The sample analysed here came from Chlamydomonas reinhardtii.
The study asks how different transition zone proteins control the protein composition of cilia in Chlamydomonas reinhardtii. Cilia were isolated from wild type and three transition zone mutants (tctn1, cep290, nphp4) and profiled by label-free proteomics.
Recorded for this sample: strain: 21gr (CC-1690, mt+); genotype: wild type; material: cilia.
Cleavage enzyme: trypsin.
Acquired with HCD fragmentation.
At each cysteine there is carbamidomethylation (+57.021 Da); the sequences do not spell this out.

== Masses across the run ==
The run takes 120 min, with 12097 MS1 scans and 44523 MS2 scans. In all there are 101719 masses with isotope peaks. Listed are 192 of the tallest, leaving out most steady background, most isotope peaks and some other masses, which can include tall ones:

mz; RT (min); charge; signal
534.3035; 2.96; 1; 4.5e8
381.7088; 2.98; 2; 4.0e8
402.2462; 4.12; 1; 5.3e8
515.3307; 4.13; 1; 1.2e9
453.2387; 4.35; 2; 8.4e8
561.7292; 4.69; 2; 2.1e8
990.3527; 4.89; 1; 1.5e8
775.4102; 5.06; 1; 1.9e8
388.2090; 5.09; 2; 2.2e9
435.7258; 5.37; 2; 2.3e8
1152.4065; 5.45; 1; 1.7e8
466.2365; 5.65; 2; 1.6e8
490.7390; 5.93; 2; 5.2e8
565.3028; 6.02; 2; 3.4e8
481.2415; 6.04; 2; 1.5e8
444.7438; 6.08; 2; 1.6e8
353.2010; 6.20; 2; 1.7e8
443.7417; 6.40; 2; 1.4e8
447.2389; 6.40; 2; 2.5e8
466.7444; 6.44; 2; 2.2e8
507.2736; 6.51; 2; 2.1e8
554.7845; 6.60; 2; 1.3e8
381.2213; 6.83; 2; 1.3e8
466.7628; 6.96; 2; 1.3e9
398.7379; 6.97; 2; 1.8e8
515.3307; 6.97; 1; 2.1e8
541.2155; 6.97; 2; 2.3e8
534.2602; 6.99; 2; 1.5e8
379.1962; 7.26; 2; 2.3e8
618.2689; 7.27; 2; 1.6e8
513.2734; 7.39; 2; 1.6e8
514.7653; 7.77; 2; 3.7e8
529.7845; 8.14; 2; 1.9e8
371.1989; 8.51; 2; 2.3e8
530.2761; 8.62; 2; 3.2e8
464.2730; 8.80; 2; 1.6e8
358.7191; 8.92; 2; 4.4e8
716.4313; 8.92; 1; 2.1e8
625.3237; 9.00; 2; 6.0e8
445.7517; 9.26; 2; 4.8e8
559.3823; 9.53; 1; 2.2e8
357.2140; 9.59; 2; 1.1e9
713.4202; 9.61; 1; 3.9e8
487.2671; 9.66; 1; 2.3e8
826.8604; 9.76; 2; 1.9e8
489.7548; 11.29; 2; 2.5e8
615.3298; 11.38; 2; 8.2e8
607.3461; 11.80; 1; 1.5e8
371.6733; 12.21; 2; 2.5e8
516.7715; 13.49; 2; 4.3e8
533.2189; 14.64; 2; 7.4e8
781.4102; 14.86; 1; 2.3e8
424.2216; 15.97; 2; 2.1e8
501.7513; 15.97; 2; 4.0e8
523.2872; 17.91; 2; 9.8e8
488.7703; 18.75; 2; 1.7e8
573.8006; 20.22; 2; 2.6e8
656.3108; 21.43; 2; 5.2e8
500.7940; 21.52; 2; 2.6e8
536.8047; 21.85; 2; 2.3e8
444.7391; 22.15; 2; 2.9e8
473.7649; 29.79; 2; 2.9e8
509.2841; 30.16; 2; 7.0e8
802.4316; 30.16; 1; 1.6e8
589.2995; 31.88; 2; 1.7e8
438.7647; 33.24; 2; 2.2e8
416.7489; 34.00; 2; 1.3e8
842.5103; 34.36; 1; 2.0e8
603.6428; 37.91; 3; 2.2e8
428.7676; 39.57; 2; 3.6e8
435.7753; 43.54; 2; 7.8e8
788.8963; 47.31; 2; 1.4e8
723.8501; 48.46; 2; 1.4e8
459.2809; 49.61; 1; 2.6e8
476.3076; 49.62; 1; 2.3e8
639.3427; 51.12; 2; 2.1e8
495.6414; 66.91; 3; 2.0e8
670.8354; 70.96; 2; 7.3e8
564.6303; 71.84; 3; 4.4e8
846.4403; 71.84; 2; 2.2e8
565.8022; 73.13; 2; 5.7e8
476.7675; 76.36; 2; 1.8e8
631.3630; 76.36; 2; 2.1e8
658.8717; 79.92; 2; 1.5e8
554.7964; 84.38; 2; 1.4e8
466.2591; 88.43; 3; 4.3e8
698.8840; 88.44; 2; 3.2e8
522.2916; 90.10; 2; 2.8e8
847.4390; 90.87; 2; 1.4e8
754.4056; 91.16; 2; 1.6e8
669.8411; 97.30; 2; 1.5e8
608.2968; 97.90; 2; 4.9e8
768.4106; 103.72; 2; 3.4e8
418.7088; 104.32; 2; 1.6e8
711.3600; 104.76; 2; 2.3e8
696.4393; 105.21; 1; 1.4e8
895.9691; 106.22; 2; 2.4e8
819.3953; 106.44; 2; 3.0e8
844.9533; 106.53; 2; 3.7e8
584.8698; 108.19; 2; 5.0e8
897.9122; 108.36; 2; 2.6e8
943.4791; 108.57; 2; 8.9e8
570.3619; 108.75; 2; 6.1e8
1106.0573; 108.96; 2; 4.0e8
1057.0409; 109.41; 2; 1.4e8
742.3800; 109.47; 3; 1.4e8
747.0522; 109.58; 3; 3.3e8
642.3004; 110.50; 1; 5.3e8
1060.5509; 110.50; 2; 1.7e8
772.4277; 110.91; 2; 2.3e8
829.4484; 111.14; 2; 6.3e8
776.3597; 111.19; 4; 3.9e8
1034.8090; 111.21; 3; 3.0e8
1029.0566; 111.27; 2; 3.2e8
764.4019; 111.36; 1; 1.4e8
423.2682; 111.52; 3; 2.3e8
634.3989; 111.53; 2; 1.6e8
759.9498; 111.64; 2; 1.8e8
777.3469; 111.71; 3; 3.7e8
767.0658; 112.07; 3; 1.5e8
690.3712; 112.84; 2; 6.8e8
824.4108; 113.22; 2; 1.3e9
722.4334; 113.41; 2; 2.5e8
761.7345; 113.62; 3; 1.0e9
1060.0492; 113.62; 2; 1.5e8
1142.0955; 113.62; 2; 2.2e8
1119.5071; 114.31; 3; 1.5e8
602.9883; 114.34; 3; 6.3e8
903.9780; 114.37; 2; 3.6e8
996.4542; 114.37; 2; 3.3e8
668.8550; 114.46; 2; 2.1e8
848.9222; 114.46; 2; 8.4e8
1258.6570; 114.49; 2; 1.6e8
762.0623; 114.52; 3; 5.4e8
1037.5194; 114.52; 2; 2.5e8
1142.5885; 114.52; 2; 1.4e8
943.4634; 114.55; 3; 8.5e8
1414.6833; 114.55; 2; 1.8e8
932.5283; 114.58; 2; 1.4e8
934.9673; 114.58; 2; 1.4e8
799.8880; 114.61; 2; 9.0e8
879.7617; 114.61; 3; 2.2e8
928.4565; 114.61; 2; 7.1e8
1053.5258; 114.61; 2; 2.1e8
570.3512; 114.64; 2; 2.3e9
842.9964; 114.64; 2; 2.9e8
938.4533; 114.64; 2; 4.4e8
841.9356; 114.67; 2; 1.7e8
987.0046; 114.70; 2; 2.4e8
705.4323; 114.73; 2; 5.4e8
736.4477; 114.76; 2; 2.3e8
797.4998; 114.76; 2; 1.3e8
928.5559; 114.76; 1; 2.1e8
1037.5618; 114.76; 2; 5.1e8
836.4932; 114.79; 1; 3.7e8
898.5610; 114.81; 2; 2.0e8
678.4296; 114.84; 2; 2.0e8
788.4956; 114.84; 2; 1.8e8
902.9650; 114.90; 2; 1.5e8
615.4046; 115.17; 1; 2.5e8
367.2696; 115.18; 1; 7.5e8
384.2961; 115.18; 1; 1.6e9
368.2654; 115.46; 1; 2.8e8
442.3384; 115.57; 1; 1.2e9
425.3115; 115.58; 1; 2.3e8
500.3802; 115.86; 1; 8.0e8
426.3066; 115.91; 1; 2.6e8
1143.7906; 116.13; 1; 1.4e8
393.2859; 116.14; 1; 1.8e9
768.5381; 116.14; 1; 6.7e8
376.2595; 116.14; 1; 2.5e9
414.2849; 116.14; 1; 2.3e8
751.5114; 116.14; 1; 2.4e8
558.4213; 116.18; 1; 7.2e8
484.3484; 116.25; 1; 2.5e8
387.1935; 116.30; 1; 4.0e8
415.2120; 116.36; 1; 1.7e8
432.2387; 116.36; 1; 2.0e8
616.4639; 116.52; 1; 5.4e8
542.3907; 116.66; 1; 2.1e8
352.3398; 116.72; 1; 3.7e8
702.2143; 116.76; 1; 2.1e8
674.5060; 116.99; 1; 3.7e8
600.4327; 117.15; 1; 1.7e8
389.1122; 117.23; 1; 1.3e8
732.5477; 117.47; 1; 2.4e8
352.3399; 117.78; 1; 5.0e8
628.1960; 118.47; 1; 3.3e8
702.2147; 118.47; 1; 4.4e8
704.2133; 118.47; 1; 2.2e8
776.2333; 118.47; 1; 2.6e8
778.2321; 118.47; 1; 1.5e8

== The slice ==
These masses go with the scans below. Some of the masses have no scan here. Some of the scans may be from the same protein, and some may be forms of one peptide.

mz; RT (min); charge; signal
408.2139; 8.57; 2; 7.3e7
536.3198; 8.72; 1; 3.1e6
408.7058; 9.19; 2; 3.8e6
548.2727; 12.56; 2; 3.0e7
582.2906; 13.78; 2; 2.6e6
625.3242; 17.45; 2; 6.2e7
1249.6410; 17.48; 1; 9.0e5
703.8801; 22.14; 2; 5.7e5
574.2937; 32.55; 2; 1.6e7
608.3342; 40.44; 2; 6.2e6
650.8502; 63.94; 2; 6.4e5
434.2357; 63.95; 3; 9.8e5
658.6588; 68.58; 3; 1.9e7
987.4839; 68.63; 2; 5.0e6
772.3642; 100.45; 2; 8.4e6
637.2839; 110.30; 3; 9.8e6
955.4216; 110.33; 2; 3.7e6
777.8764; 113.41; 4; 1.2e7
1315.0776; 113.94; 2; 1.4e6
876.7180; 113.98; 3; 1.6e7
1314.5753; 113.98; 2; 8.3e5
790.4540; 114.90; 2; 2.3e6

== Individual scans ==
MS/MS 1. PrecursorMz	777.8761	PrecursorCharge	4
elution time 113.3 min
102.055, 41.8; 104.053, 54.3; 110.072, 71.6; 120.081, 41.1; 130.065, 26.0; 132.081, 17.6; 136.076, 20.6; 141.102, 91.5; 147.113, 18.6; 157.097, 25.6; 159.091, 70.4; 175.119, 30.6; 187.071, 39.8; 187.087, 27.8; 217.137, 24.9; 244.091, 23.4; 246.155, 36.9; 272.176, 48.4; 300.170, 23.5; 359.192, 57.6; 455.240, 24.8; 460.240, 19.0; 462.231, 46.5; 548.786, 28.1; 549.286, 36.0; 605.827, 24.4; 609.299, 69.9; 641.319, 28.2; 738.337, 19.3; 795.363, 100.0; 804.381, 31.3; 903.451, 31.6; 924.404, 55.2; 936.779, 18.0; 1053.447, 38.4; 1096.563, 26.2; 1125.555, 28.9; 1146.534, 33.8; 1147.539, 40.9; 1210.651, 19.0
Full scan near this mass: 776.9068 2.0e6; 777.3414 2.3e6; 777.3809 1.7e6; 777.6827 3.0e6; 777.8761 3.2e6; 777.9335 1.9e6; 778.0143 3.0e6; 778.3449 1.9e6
Ranking: {"LWGYDEGHCYFVGVAHSGAITAVGVTPDK with an M+2 precursor": "60%"}
Ion assignments: 147.113 [y1 +K], 359.192 [y3 +PD], 460.240 [y4 +T], 300.170 [b2 +LW], 272.176 [a2], 102.055 [immonium E], 110.072 [immonium H], 120.081 [immonium F], 136.076 [immonium Y], 159.091 [immonium W]

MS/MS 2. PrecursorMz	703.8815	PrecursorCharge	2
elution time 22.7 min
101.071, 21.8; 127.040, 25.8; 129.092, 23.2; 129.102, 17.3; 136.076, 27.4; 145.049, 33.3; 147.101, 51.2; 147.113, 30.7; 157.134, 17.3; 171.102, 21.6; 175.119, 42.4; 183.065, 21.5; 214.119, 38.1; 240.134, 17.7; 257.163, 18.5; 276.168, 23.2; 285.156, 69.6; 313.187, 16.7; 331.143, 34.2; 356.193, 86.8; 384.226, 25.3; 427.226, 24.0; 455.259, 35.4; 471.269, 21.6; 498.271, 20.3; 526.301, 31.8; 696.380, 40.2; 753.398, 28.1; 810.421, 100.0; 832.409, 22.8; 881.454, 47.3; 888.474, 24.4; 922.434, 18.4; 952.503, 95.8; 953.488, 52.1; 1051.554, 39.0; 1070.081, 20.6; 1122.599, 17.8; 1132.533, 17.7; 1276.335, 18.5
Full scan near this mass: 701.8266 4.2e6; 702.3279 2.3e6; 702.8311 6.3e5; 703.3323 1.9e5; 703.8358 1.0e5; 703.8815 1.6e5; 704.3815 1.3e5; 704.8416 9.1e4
Ranking: {"AAAAAVAAGGPGAPAAGR": "99%"}
Ion assignments: 175.119 [y1 +R], 471.269 [y5], 696.380 [y8 +PGA], 753.398 [y9 +G], 810.421 [y10 +G], 881.454 [y11 +A], 952.503 [y12 +A], 1051.554 [y13 +V], 1122.599 [y14 +A], 214.119 [b3 +AAA], 285.156 [b4 +A], 356.193 [b5 +A], 455.259 [b6 +V], 526.301 [b7 +A], 257.163 [a4], 240.134 [internal-APA], 313.187 [internal-AAAV]

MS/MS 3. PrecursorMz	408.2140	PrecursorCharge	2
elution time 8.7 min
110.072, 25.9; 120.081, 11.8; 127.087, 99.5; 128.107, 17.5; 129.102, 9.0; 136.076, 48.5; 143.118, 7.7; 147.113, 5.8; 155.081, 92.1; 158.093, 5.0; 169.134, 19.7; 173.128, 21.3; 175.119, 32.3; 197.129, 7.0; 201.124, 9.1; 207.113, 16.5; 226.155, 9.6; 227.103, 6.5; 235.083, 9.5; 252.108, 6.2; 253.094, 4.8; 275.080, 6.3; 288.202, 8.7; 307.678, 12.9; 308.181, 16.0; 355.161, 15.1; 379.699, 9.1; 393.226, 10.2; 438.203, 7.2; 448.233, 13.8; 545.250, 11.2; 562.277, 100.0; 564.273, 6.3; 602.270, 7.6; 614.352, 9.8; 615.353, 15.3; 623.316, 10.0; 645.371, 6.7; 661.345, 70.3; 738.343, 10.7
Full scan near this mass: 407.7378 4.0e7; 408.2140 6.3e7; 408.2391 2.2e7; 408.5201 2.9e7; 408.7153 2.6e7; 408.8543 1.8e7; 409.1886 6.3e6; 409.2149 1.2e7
Ranking: {"GPVNCIR": "99%"}
Ion assignments: 175.119 [y1 +R], 288.202 [y2 +I], 448.233 [y3 +C], 562.277 [y4 +N], 661.345 [y5 +V], 379.699 [y6²⁺ +P], 155.081 [b2 +GP], 158.093 [y1-NH3], 545.250 [y4-NH3], 127.087 [a2], 226.155 [a3], 169.134 [internal-PV-CO], 197.129 [internal-PV], 275.080 [internal-NC]

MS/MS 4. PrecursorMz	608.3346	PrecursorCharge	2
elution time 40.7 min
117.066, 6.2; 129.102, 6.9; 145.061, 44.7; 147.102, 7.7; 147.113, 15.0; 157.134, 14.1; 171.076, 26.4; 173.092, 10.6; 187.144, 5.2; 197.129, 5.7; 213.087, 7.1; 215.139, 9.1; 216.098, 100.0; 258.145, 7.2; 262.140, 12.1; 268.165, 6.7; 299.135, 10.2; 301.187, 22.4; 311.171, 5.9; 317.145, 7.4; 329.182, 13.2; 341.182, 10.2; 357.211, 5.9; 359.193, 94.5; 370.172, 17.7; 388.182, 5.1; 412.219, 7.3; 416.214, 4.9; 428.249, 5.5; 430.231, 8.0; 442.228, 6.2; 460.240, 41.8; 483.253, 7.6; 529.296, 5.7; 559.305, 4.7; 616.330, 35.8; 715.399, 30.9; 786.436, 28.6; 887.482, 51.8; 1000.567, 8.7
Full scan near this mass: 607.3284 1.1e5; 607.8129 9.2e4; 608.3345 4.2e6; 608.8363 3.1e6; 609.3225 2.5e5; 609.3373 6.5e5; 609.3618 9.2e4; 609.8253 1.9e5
Ranking: {"SGAITAVGVTPDK": "99%"}
Ion assignments: 147.113 [y1 +K], 262.140 [y2 +D], 359.193 [y3 +P], 460.240 [y4 +T], 559.305 [y5 +V], 616.330 [y6 +G], 715.399 [y7 +V], 786.436 [y8 +A], 887.482 [y9 +T], 1000.567 [y10 +I], 145.061 [b2 +SG], 216.098 [b3 +A], 329.182 [b4 +I], 430.231 [b5 +T], 129.102 [y1-H2O], 341.182 [y3-H2O], 442.228 [y4-H2O], 311.171 [b4-H2O], 412.219 [b5-H2O], 483.253 [b6-H2O], 117.066 [a2], 301.187 [a4], 173.092 [internal-TA], 187.144 [internal-IT-CO], 197.129 [internal-IT-H2O], 213.087 [internal-PD], 215.139 [internal-IT], 258.145 [internal-GVT], 357.211 [internal-AITA]

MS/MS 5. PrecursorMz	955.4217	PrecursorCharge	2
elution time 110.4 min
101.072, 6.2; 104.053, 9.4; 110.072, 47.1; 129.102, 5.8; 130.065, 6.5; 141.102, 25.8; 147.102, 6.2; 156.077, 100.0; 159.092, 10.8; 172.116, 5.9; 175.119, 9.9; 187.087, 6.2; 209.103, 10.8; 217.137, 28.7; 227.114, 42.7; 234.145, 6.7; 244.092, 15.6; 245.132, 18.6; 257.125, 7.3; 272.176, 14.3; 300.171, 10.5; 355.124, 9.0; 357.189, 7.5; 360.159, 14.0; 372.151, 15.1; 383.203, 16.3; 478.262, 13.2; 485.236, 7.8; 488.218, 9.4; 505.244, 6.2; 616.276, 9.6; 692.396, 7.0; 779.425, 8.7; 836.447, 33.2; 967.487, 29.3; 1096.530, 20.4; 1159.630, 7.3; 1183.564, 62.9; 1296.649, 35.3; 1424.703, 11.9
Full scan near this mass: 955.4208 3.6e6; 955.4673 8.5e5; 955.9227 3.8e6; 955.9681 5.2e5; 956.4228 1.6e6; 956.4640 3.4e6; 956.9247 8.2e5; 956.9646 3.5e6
Ranking: {"LWGYDEGHCYFVGVAH": "75%"}
Ion assignments: 156.077 [y1 +H], 227.114 [y2 +A], 383.203 [y4 +GV], 300.171 [b2 +LW], 357.189 [b3 +G], 209.103 [y2-H2O], 272.176 [a2], 110.072 [immonium H], 159.092 [immonium W]

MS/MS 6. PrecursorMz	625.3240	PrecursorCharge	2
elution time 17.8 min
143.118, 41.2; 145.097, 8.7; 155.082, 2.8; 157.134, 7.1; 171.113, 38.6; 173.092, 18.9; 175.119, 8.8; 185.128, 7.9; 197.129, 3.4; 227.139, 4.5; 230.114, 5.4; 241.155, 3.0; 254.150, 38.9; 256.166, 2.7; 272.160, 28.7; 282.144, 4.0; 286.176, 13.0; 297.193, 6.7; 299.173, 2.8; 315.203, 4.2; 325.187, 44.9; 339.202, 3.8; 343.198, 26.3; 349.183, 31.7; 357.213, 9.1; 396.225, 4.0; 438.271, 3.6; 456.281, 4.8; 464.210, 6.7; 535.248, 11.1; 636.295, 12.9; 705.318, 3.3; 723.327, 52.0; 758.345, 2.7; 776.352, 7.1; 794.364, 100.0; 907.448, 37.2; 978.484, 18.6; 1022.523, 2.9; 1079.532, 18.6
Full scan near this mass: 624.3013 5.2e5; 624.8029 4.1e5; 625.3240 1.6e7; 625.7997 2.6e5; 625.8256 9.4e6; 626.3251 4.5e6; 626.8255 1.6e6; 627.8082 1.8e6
Ranking: {"AVTAIASTADSSR": "99%"}
Ion assignments: 175.119 [y1 +R], 349.183 [y3 +SS], 464.210 [y4 +D], 535.248 [y5 +A], 636.295 [y6 +T], 723.327 [y7 +S], 794.364 [y8 +A], 907.448 [y9 +I], 978.484 [y10 +A], 1079.532 [y11 +T], 171.113 [b2 +AV], 272.160 [b3 +T], 343.198 [b4 +A], 456.281 [b5 +I], 705.318 [y7-H2O], 776.352 [y8-H2O], 254.150 [b3-H2O], 325.187 [b4-H2O], 438.271 [b5-H2O], 143.118 [a2], 315.203 [a4], 145.097 [internal-TA-CO], 155.082 [internal-TA-H2O], 157.134 [internal-AI-CO], 173.092 [internal-TA], 185.128 [internal-AI], 256.166 [internal-AIA], 286.176 [internal-TAI], 357.213 [internal-TAIA]

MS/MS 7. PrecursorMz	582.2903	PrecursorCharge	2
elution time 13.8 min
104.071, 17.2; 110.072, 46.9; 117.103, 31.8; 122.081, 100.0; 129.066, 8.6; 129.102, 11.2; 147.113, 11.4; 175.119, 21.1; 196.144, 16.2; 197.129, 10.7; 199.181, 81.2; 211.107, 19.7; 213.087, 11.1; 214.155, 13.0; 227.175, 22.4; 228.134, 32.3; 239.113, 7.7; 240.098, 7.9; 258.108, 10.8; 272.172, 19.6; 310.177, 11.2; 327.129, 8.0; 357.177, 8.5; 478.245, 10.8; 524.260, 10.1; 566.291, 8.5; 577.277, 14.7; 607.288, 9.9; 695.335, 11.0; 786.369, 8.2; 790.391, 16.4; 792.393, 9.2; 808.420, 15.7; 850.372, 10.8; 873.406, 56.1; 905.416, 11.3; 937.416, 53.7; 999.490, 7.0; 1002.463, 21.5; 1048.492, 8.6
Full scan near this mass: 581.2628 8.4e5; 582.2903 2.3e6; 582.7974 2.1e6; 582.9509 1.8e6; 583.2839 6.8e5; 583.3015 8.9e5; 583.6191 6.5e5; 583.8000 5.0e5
Ranking: {"ILSGGEEGM[+15.9949]VR": "99%"}
Ion assignments: 175.119 [y1 +R], 478.245 [y4 +GM[+15.9949]V], 607.288 [y5 +E], 850.372 [y8 +GGE], 227.175 [b2 +IL], 873.406 [y9-CH4SO], 199.181 [a2]
Apparently also in the isolation window: VQELEQQYK, charge 2, m/z 582.80; its peaks: 147.113 [y1], 228.134 [b2], 310.177 [y2], 357.177 [b3], 566.291 [y4], 695.335 [y5], 808.420 [y6]

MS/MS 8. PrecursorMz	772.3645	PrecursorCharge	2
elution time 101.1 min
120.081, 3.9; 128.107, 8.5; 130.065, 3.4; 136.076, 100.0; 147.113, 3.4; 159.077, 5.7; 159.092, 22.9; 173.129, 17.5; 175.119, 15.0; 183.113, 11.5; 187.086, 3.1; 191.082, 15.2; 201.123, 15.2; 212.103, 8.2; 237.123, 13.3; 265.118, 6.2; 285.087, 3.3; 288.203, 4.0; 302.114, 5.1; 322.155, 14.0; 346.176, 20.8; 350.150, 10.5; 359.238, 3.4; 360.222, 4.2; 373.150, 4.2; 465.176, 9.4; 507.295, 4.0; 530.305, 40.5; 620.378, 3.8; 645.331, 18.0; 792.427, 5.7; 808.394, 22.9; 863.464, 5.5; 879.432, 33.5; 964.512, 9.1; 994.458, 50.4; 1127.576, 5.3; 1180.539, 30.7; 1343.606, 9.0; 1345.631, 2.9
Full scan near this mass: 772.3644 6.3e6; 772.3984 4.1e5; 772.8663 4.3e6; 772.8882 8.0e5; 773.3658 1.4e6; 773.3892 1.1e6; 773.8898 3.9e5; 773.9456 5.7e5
Ranking: {"VTYWDAYDGNAIR": "99%"}
Ion assignments: 175.119 [y1 +R], 288.203 [y2 +I], 359.238 [y3 +A], 530.305 [y5 +GN], 645.331 [y6 +D], 808.394 [y7 +Y], 879.432 [y8 +A], 994.458 [y9 +D], 1180.539 [y10 +W], 1343.606 [y11 +Y], 201.123 [b2 +VT], 183.113 [b2-H2O], 346.176 [b3-H2O], 173.129 [a2], 237.123 [internal-TY-CO], 265.118 [internal-TY], 302.114 [internal-WD], 322.155 [internal-YW-CO], 350.150 [internal-YW], 373.150 [internal-WDA], 465.176 [internal-YWD], 136.076 [immonium Y], 159.092 [immonium W]

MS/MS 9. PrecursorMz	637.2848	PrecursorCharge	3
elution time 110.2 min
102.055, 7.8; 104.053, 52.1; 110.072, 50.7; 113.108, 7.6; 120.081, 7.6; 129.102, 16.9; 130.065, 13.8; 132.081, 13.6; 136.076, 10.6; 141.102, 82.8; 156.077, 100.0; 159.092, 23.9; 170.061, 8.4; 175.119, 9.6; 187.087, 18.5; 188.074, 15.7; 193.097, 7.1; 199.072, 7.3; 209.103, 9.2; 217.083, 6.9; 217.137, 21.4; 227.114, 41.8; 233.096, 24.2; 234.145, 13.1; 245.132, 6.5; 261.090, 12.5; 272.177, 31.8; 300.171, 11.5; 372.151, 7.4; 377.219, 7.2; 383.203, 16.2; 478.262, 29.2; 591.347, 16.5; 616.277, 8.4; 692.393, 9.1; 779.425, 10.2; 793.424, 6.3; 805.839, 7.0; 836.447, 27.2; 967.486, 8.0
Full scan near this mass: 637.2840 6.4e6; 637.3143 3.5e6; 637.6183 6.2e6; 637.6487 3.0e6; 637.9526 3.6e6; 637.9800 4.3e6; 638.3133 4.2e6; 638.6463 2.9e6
Ranking: {"LWGYDEGHCYFVGVAH": "75%"}
Ion assignments: 156.077 [y1 +H], 227.114 [y2 +A], 383.203 [y4 +GV], 805.839 [y14²⁺], 300.171 [b2 +LW], 209.103 [y2-H2O], 272.177 [a2], 102.055 [immonium E], 110.072 [immonium H], 120.081 [immonium F], 136.076 [immonium Y], 159.092 [immonium W]

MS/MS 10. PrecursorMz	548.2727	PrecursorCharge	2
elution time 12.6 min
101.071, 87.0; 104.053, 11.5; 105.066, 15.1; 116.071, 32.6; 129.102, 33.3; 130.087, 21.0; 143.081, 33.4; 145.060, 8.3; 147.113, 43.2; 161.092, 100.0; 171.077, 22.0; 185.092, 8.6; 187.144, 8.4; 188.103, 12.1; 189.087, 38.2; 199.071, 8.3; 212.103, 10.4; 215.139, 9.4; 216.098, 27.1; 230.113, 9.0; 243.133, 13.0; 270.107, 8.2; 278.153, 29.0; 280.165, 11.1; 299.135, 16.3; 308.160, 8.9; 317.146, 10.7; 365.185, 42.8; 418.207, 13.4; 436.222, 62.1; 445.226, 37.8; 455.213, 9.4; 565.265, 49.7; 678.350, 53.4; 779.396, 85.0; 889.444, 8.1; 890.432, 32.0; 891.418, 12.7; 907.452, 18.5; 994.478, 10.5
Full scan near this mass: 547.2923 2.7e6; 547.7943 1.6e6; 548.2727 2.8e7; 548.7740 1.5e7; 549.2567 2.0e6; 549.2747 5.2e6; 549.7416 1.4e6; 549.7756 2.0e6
Ranking: {"TSQTLEASMK": "99%"}
Ion assignments: 147.113 [y1 +K], 278.153 [y2 +M], 365.185 [y3 +S], 436.222 [y4 +A], 565.265 [y5 +E], 678.350 [y6 +L], 779.396 [y7 +T], 907.452 [y8 +Q], 994.478 [y9 +S], 189.087 [b2 +TS], 317.146 [b3 +Q], 129.102 [y1-H2O], 130.087 [y1-NH3], 418.207 [y4-H2O], 889.444 [y8-H2O], 890.432 [y8-NH3], 445.226 [y8-H2O²⁺], 171.077 [b2-H2O], 299.135 [b3-H2O], 161.092 [a2], 187.144 [internal-TL-CO], 188.103 [internal-SQ-CO], 212.103 [internal-QT-H2O], 215.139 [internal-TL], 216.098 [internal-SQ], 230.113 [internal-QT], 243.133 [internal-LE], 101.071 [immonium Q], 104.053 [immonium M]

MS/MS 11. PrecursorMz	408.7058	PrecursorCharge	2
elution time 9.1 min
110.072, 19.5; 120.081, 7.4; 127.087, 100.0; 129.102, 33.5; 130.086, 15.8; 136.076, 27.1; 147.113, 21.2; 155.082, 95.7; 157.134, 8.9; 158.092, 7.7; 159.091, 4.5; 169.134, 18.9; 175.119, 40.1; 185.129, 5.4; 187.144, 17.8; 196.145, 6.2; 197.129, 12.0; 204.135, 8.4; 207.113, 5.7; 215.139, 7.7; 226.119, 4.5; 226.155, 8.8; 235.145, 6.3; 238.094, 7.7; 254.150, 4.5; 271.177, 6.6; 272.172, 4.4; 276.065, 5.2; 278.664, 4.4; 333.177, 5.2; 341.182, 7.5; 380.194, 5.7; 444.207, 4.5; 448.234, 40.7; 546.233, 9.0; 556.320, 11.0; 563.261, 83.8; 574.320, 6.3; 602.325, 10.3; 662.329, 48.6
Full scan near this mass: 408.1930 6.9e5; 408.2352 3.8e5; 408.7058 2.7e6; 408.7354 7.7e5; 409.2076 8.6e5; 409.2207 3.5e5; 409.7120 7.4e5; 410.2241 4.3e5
Against scan 3, the neutral mass is about 0.98 Da heavier. Recurring here: scan 3's b2, y1 and y3. Moved by the same mass, divided by the ion's charge: that scan's y4 to 563.261, y5 to 662.329, y6²⁺ to 380.194.
Ranking: {"GPVN[+0.9840]CIR": "99%"}
Ion assignments: 175.119 [y1 +R], 448.234 [y3 +CI], 563.261 [y4 +N[+0.9840]], 662.329 [y5 +V], 380.194 [y6²⁺ +P], 155.082 [b2 +GP], 254.150 [b3 +V], 158.092 [y1-NH3], 271.177 [y2-NH3], 546.233 [y4-NH3], 127.087 [a2], 226.155 [a3], 169.134 [internal-PV-CO], 197.129 [internal-PV], 276.065 [internal-N[+0.9840]C]

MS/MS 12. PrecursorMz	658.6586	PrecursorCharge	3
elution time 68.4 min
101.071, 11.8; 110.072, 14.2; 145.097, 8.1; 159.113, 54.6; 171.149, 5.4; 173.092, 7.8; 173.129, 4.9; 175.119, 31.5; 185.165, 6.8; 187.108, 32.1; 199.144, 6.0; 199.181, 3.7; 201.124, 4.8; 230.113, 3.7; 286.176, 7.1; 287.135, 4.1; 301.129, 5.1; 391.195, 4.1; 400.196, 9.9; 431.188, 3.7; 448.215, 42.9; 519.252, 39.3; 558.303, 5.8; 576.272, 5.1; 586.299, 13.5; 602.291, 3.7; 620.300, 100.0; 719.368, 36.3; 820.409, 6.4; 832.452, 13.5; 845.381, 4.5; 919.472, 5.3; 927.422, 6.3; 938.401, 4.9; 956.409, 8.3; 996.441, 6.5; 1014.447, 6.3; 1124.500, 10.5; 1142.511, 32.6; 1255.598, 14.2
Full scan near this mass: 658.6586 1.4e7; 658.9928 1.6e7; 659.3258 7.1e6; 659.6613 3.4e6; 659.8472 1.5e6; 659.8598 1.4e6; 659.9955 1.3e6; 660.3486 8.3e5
Ranking: {"SVVYHPDESQLVTAGTDR": "99%"}
Ion assignments: 175.119 [y1 +R], 391.195 [y3 +TD], 448.215 [y4 +G], 519.252 [y5 +A], 620.300 [y6 +T], 719.368 [y7 +V], 832.452 [y8 +L], 187.108 [b2 +SV], 286.176 [b3 +V], 586.299 [b5 +YH], 927.422 [b8 +PDE], 1014.447 [b9 +S], 1142.511 [b10 +Q], 1255.598 [b11 +L], 431.188 [y4-NH3], 602.291 [y6-H2O], 996.441 [b9-H2O], 1124.500 [b10-H2O], 159.113 [a2], 558.303 [a5], 145.097 [internal-TA-CO], 171.149 [internal-VV-CO], 173.092 [internal-TA], 173.129 [internal-VT-CO], 199.144 [internal-VV], 201.124 [internal-VT], 230.113 [internal-TAG], 301.129 [internal-YH], 400.196 [internal-VYH], 101.071 [immonium Q], 110.072 [immonium H]

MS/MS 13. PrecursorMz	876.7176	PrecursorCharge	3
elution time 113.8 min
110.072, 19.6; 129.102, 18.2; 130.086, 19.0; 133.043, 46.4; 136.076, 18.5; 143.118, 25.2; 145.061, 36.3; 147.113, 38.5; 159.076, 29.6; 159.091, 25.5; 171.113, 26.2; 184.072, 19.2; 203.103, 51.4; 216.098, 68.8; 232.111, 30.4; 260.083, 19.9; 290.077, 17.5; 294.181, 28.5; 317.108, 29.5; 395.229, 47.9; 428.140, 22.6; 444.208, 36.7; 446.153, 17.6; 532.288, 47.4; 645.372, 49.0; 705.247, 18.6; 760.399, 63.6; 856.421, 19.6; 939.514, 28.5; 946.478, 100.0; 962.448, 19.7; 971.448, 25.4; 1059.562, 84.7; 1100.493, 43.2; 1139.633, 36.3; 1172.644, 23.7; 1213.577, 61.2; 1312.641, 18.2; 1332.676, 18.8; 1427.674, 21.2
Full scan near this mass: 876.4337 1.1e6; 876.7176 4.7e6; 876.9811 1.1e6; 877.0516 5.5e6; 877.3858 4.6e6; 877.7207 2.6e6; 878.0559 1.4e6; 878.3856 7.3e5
Ranking: {"GSGDECVSASSDGSCILWDLHTFK": "99%"}
Ion assignments: 147.113 [y1 +K], 294.181 [y2 +F], 395.229 [y3 +T], 532.288 [y4 +H], 645.372 [y5 +L], 760.399 [y6 +D], 946.478 [y7 +W], 1059.562 [y8 +L], 1172.644 [y9 +I], 1332.676 [y10 +C], 962.448 [y17²⁺], 145.061 [b2 +GS], 317.108 [b4 +GD], 446.153 [b5 +E], 705.247 [b7 +CV], 129.102 [y1-H2O], 130.086 [y1-NH3], 184.072 [b3-H2O], 428.140 [b5-H2O], 159.076 [internal-SA], 110.072 [immonium H], 133.043 [immonium C(cam)], 159.091 [immonium W]

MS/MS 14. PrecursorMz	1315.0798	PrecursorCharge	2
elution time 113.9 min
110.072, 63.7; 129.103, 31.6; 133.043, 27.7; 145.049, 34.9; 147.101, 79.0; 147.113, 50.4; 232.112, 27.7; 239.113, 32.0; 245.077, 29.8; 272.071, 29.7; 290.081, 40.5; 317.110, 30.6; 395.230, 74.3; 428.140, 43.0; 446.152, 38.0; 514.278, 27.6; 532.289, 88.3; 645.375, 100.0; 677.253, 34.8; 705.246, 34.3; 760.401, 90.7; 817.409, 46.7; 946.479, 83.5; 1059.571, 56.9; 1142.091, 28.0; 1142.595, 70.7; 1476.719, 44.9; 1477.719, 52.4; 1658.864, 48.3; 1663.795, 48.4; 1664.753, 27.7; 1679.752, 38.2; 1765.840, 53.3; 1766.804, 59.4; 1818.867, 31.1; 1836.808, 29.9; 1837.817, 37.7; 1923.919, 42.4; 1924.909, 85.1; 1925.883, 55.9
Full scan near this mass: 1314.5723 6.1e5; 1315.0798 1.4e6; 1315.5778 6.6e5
Ranking: {"GSGDECVSASSDGSCILWDLHTFK with an M+1 precursor": "99%"}
Ion assignments: 147.113 [y1 +K], 395.230 [y3 +TF], 532.289 [y4 +H], 645.375 [y5 +L], 760.401 [y6 +D], 946.479 [y7 +W], 1059.571 [y8 +L], 1476.719 [y12], 1765.840 [y15 +SSD], 317.110 [b4], 446.152 [b5 +E], 705.246 [b7 +CV], 129.103 [y1-H2O], 514.278 [y4-H2O], 1818.867 [y16-H2O], 428.140 [b5-H2O], 677.253 [a7], 239.113 [internal-HT], 245.077 [internal-DE], 272.071 [internal-EC-H2O], 290.081 [internal-EC], 110.072 [immonium H], 133.043 [immonium C(cam)], 1477.719 [y12+i]

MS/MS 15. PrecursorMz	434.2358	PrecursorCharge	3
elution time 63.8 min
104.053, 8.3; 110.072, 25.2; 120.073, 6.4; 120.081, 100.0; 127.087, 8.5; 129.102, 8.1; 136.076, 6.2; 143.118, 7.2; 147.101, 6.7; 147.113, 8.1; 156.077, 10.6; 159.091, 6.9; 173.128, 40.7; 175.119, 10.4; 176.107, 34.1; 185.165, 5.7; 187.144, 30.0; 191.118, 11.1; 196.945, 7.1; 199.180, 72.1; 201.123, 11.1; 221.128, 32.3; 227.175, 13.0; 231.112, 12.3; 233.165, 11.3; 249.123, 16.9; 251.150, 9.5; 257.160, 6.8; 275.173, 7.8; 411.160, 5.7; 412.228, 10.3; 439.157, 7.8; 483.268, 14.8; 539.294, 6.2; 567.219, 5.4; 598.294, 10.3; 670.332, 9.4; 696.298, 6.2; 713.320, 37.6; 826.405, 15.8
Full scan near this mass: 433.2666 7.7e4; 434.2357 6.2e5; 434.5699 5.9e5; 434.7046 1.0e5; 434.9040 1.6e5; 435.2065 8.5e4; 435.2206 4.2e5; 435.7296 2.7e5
Ranking: {"IIFTIN[+0.9840]DAHQK": "99%"}
Ion assignments: 147.113 [y1 +K], 275.173 [y2 +Q], 412.228 [y3 +H], 483.268 [y4 +A], 598.294 [y5 +D], 713.320 [y6 +N[+0.9840]], 826.405 [y7 +I], 227.175 [b2 +II], 129.102 [y1-H2O], 257.160 [y2-H2O], 696.298 [y6-NH3], 199.180 [a2], 221.128 [internal-FT-CO], 231.112 [internal-FT-H2O], 249.123 [internal-FT], 439.157 [internal-N[+0.9840]DAH], 110.072 [immonium H], 120.081 [immonium F]

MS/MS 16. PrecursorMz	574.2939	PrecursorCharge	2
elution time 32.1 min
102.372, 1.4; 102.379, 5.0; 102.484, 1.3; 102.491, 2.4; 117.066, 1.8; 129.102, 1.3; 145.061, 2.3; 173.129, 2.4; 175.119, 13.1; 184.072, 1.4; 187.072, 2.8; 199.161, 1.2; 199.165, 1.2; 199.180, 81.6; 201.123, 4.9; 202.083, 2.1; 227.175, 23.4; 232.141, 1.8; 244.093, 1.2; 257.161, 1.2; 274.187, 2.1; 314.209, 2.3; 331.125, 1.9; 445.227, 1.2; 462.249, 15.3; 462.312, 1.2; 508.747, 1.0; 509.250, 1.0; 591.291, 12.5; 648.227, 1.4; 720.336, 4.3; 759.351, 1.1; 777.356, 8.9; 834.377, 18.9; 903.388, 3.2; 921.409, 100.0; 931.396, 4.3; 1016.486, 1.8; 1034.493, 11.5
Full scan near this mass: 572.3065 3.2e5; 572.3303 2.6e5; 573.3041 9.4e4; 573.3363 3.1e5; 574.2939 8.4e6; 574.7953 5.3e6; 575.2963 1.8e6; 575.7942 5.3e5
Relative to scan 7, this peptide measures about 15.99 Da lighter. Shared peaks include that scan's b2 and y1. Moved by the same mass: scan 7's y4 to 462.249, y5 to 591.291, y8 to 834.377.
Ranking: {"ILSGGEEGMVR": "99%"}
Ion assignments: 175.119 [y1 +R], 274.187 [y2 +V], 462.249 [y4 +GM], 591.291 [y5 +E], 720.336 [y6 +E], 777.356 [y7 +G], 834.377 [y8 +G], 921.409 [y9 +S], 1034.493 [y10 +L], 227.175 [b2 +IL], 314.209 [b3 +S], 257.161 [y2-NH3], 445.227 [y4-NH3], 759.351 [y7-H2O], 1016.486 [y10-H2O], 508.747 [y10-H2O²⁺], 199.180 [a2], 117.066 [internal-SG-CO], 145.061 [internal-SG], 173.129 [internal-LS-CO], 184.072 [internal-SGG-H2O], 187.072 [internal-GE], 201.123 [internal-LS], 202.083 [internal-SGG], 244.093 [internal-GGE], 331.125 [internal-SGGE], 509.250 [y10-H2O²⁺+i]

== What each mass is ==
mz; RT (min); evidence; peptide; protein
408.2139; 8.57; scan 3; GPVNCIR; CFAP52
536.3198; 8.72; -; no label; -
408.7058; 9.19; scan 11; GPVN[+0.9840]CIR; CFAP52
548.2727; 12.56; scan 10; TSQTLEASMK; CFAP52
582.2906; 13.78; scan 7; ILSGGEEGM[+15.9949]VR; CFAP52
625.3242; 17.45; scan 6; AVTAIASTADSSR; CFAP52
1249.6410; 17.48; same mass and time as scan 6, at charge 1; AVTAIASTADSSR; CFAP52
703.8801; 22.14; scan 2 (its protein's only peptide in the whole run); AAAAAVAAGGPGAPAAGR; MLO-like protein (A0A2K3DG89) (rests on one peptide)
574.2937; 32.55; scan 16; ILSGGEEGMVR; CFAP52
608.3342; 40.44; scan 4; SGAITAVGVTPDK; CFAP52
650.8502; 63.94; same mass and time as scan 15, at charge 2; IIFTIN[+0.9840]DAHQK; CFAP52
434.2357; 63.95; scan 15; IIFTIN[+0.9840]DAHQK; CFAP52
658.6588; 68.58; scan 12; SVVYHPDESQLVTAGTDR; CFAP52
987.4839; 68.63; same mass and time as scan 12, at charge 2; SVVYHPDESQLVTAGTDR; CFAP52
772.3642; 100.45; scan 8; VTYWDAYDGNAIR; CFAP52
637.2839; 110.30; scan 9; LWGYDEGHCYFVGVAH (uncertain); CFAP52, if the peptide is right
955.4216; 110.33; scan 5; LWGYDEGHCYFVGVAH (uncertain); CFAP52, if the peptide is right
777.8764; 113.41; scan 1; LWGYDEGHCYFVGVAHSGAITAVGVTPDK with an M+2 precursor (uncertain); CFAP52, if the peptide is right
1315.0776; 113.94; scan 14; GSGDECVSASSDGSCILWDLHTFK with an M+1 precursor; CFAP52
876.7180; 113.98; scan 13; GSGDECVSASSDGSCILWDLHTFK; CFAP52
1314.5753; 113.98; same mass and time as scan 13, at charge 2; GSGDECVSASSDGSCILWDLHTFK; CFAP52
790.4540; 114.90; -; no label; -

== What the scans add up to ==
- Scans 3, 4, 6, 7, 8, 10, 11, 12, 13, 14, 15 and 16: 9 peptides of Cilia- and flagella-associated protein 52 (CFAP52, A8ILK1). These scans cover residues 398-432, 439-448, 452-458, 461-484, 497-514, 516-528 and 577-589 of its 615 residues. Scans 1, 5 and 9 may belong here too.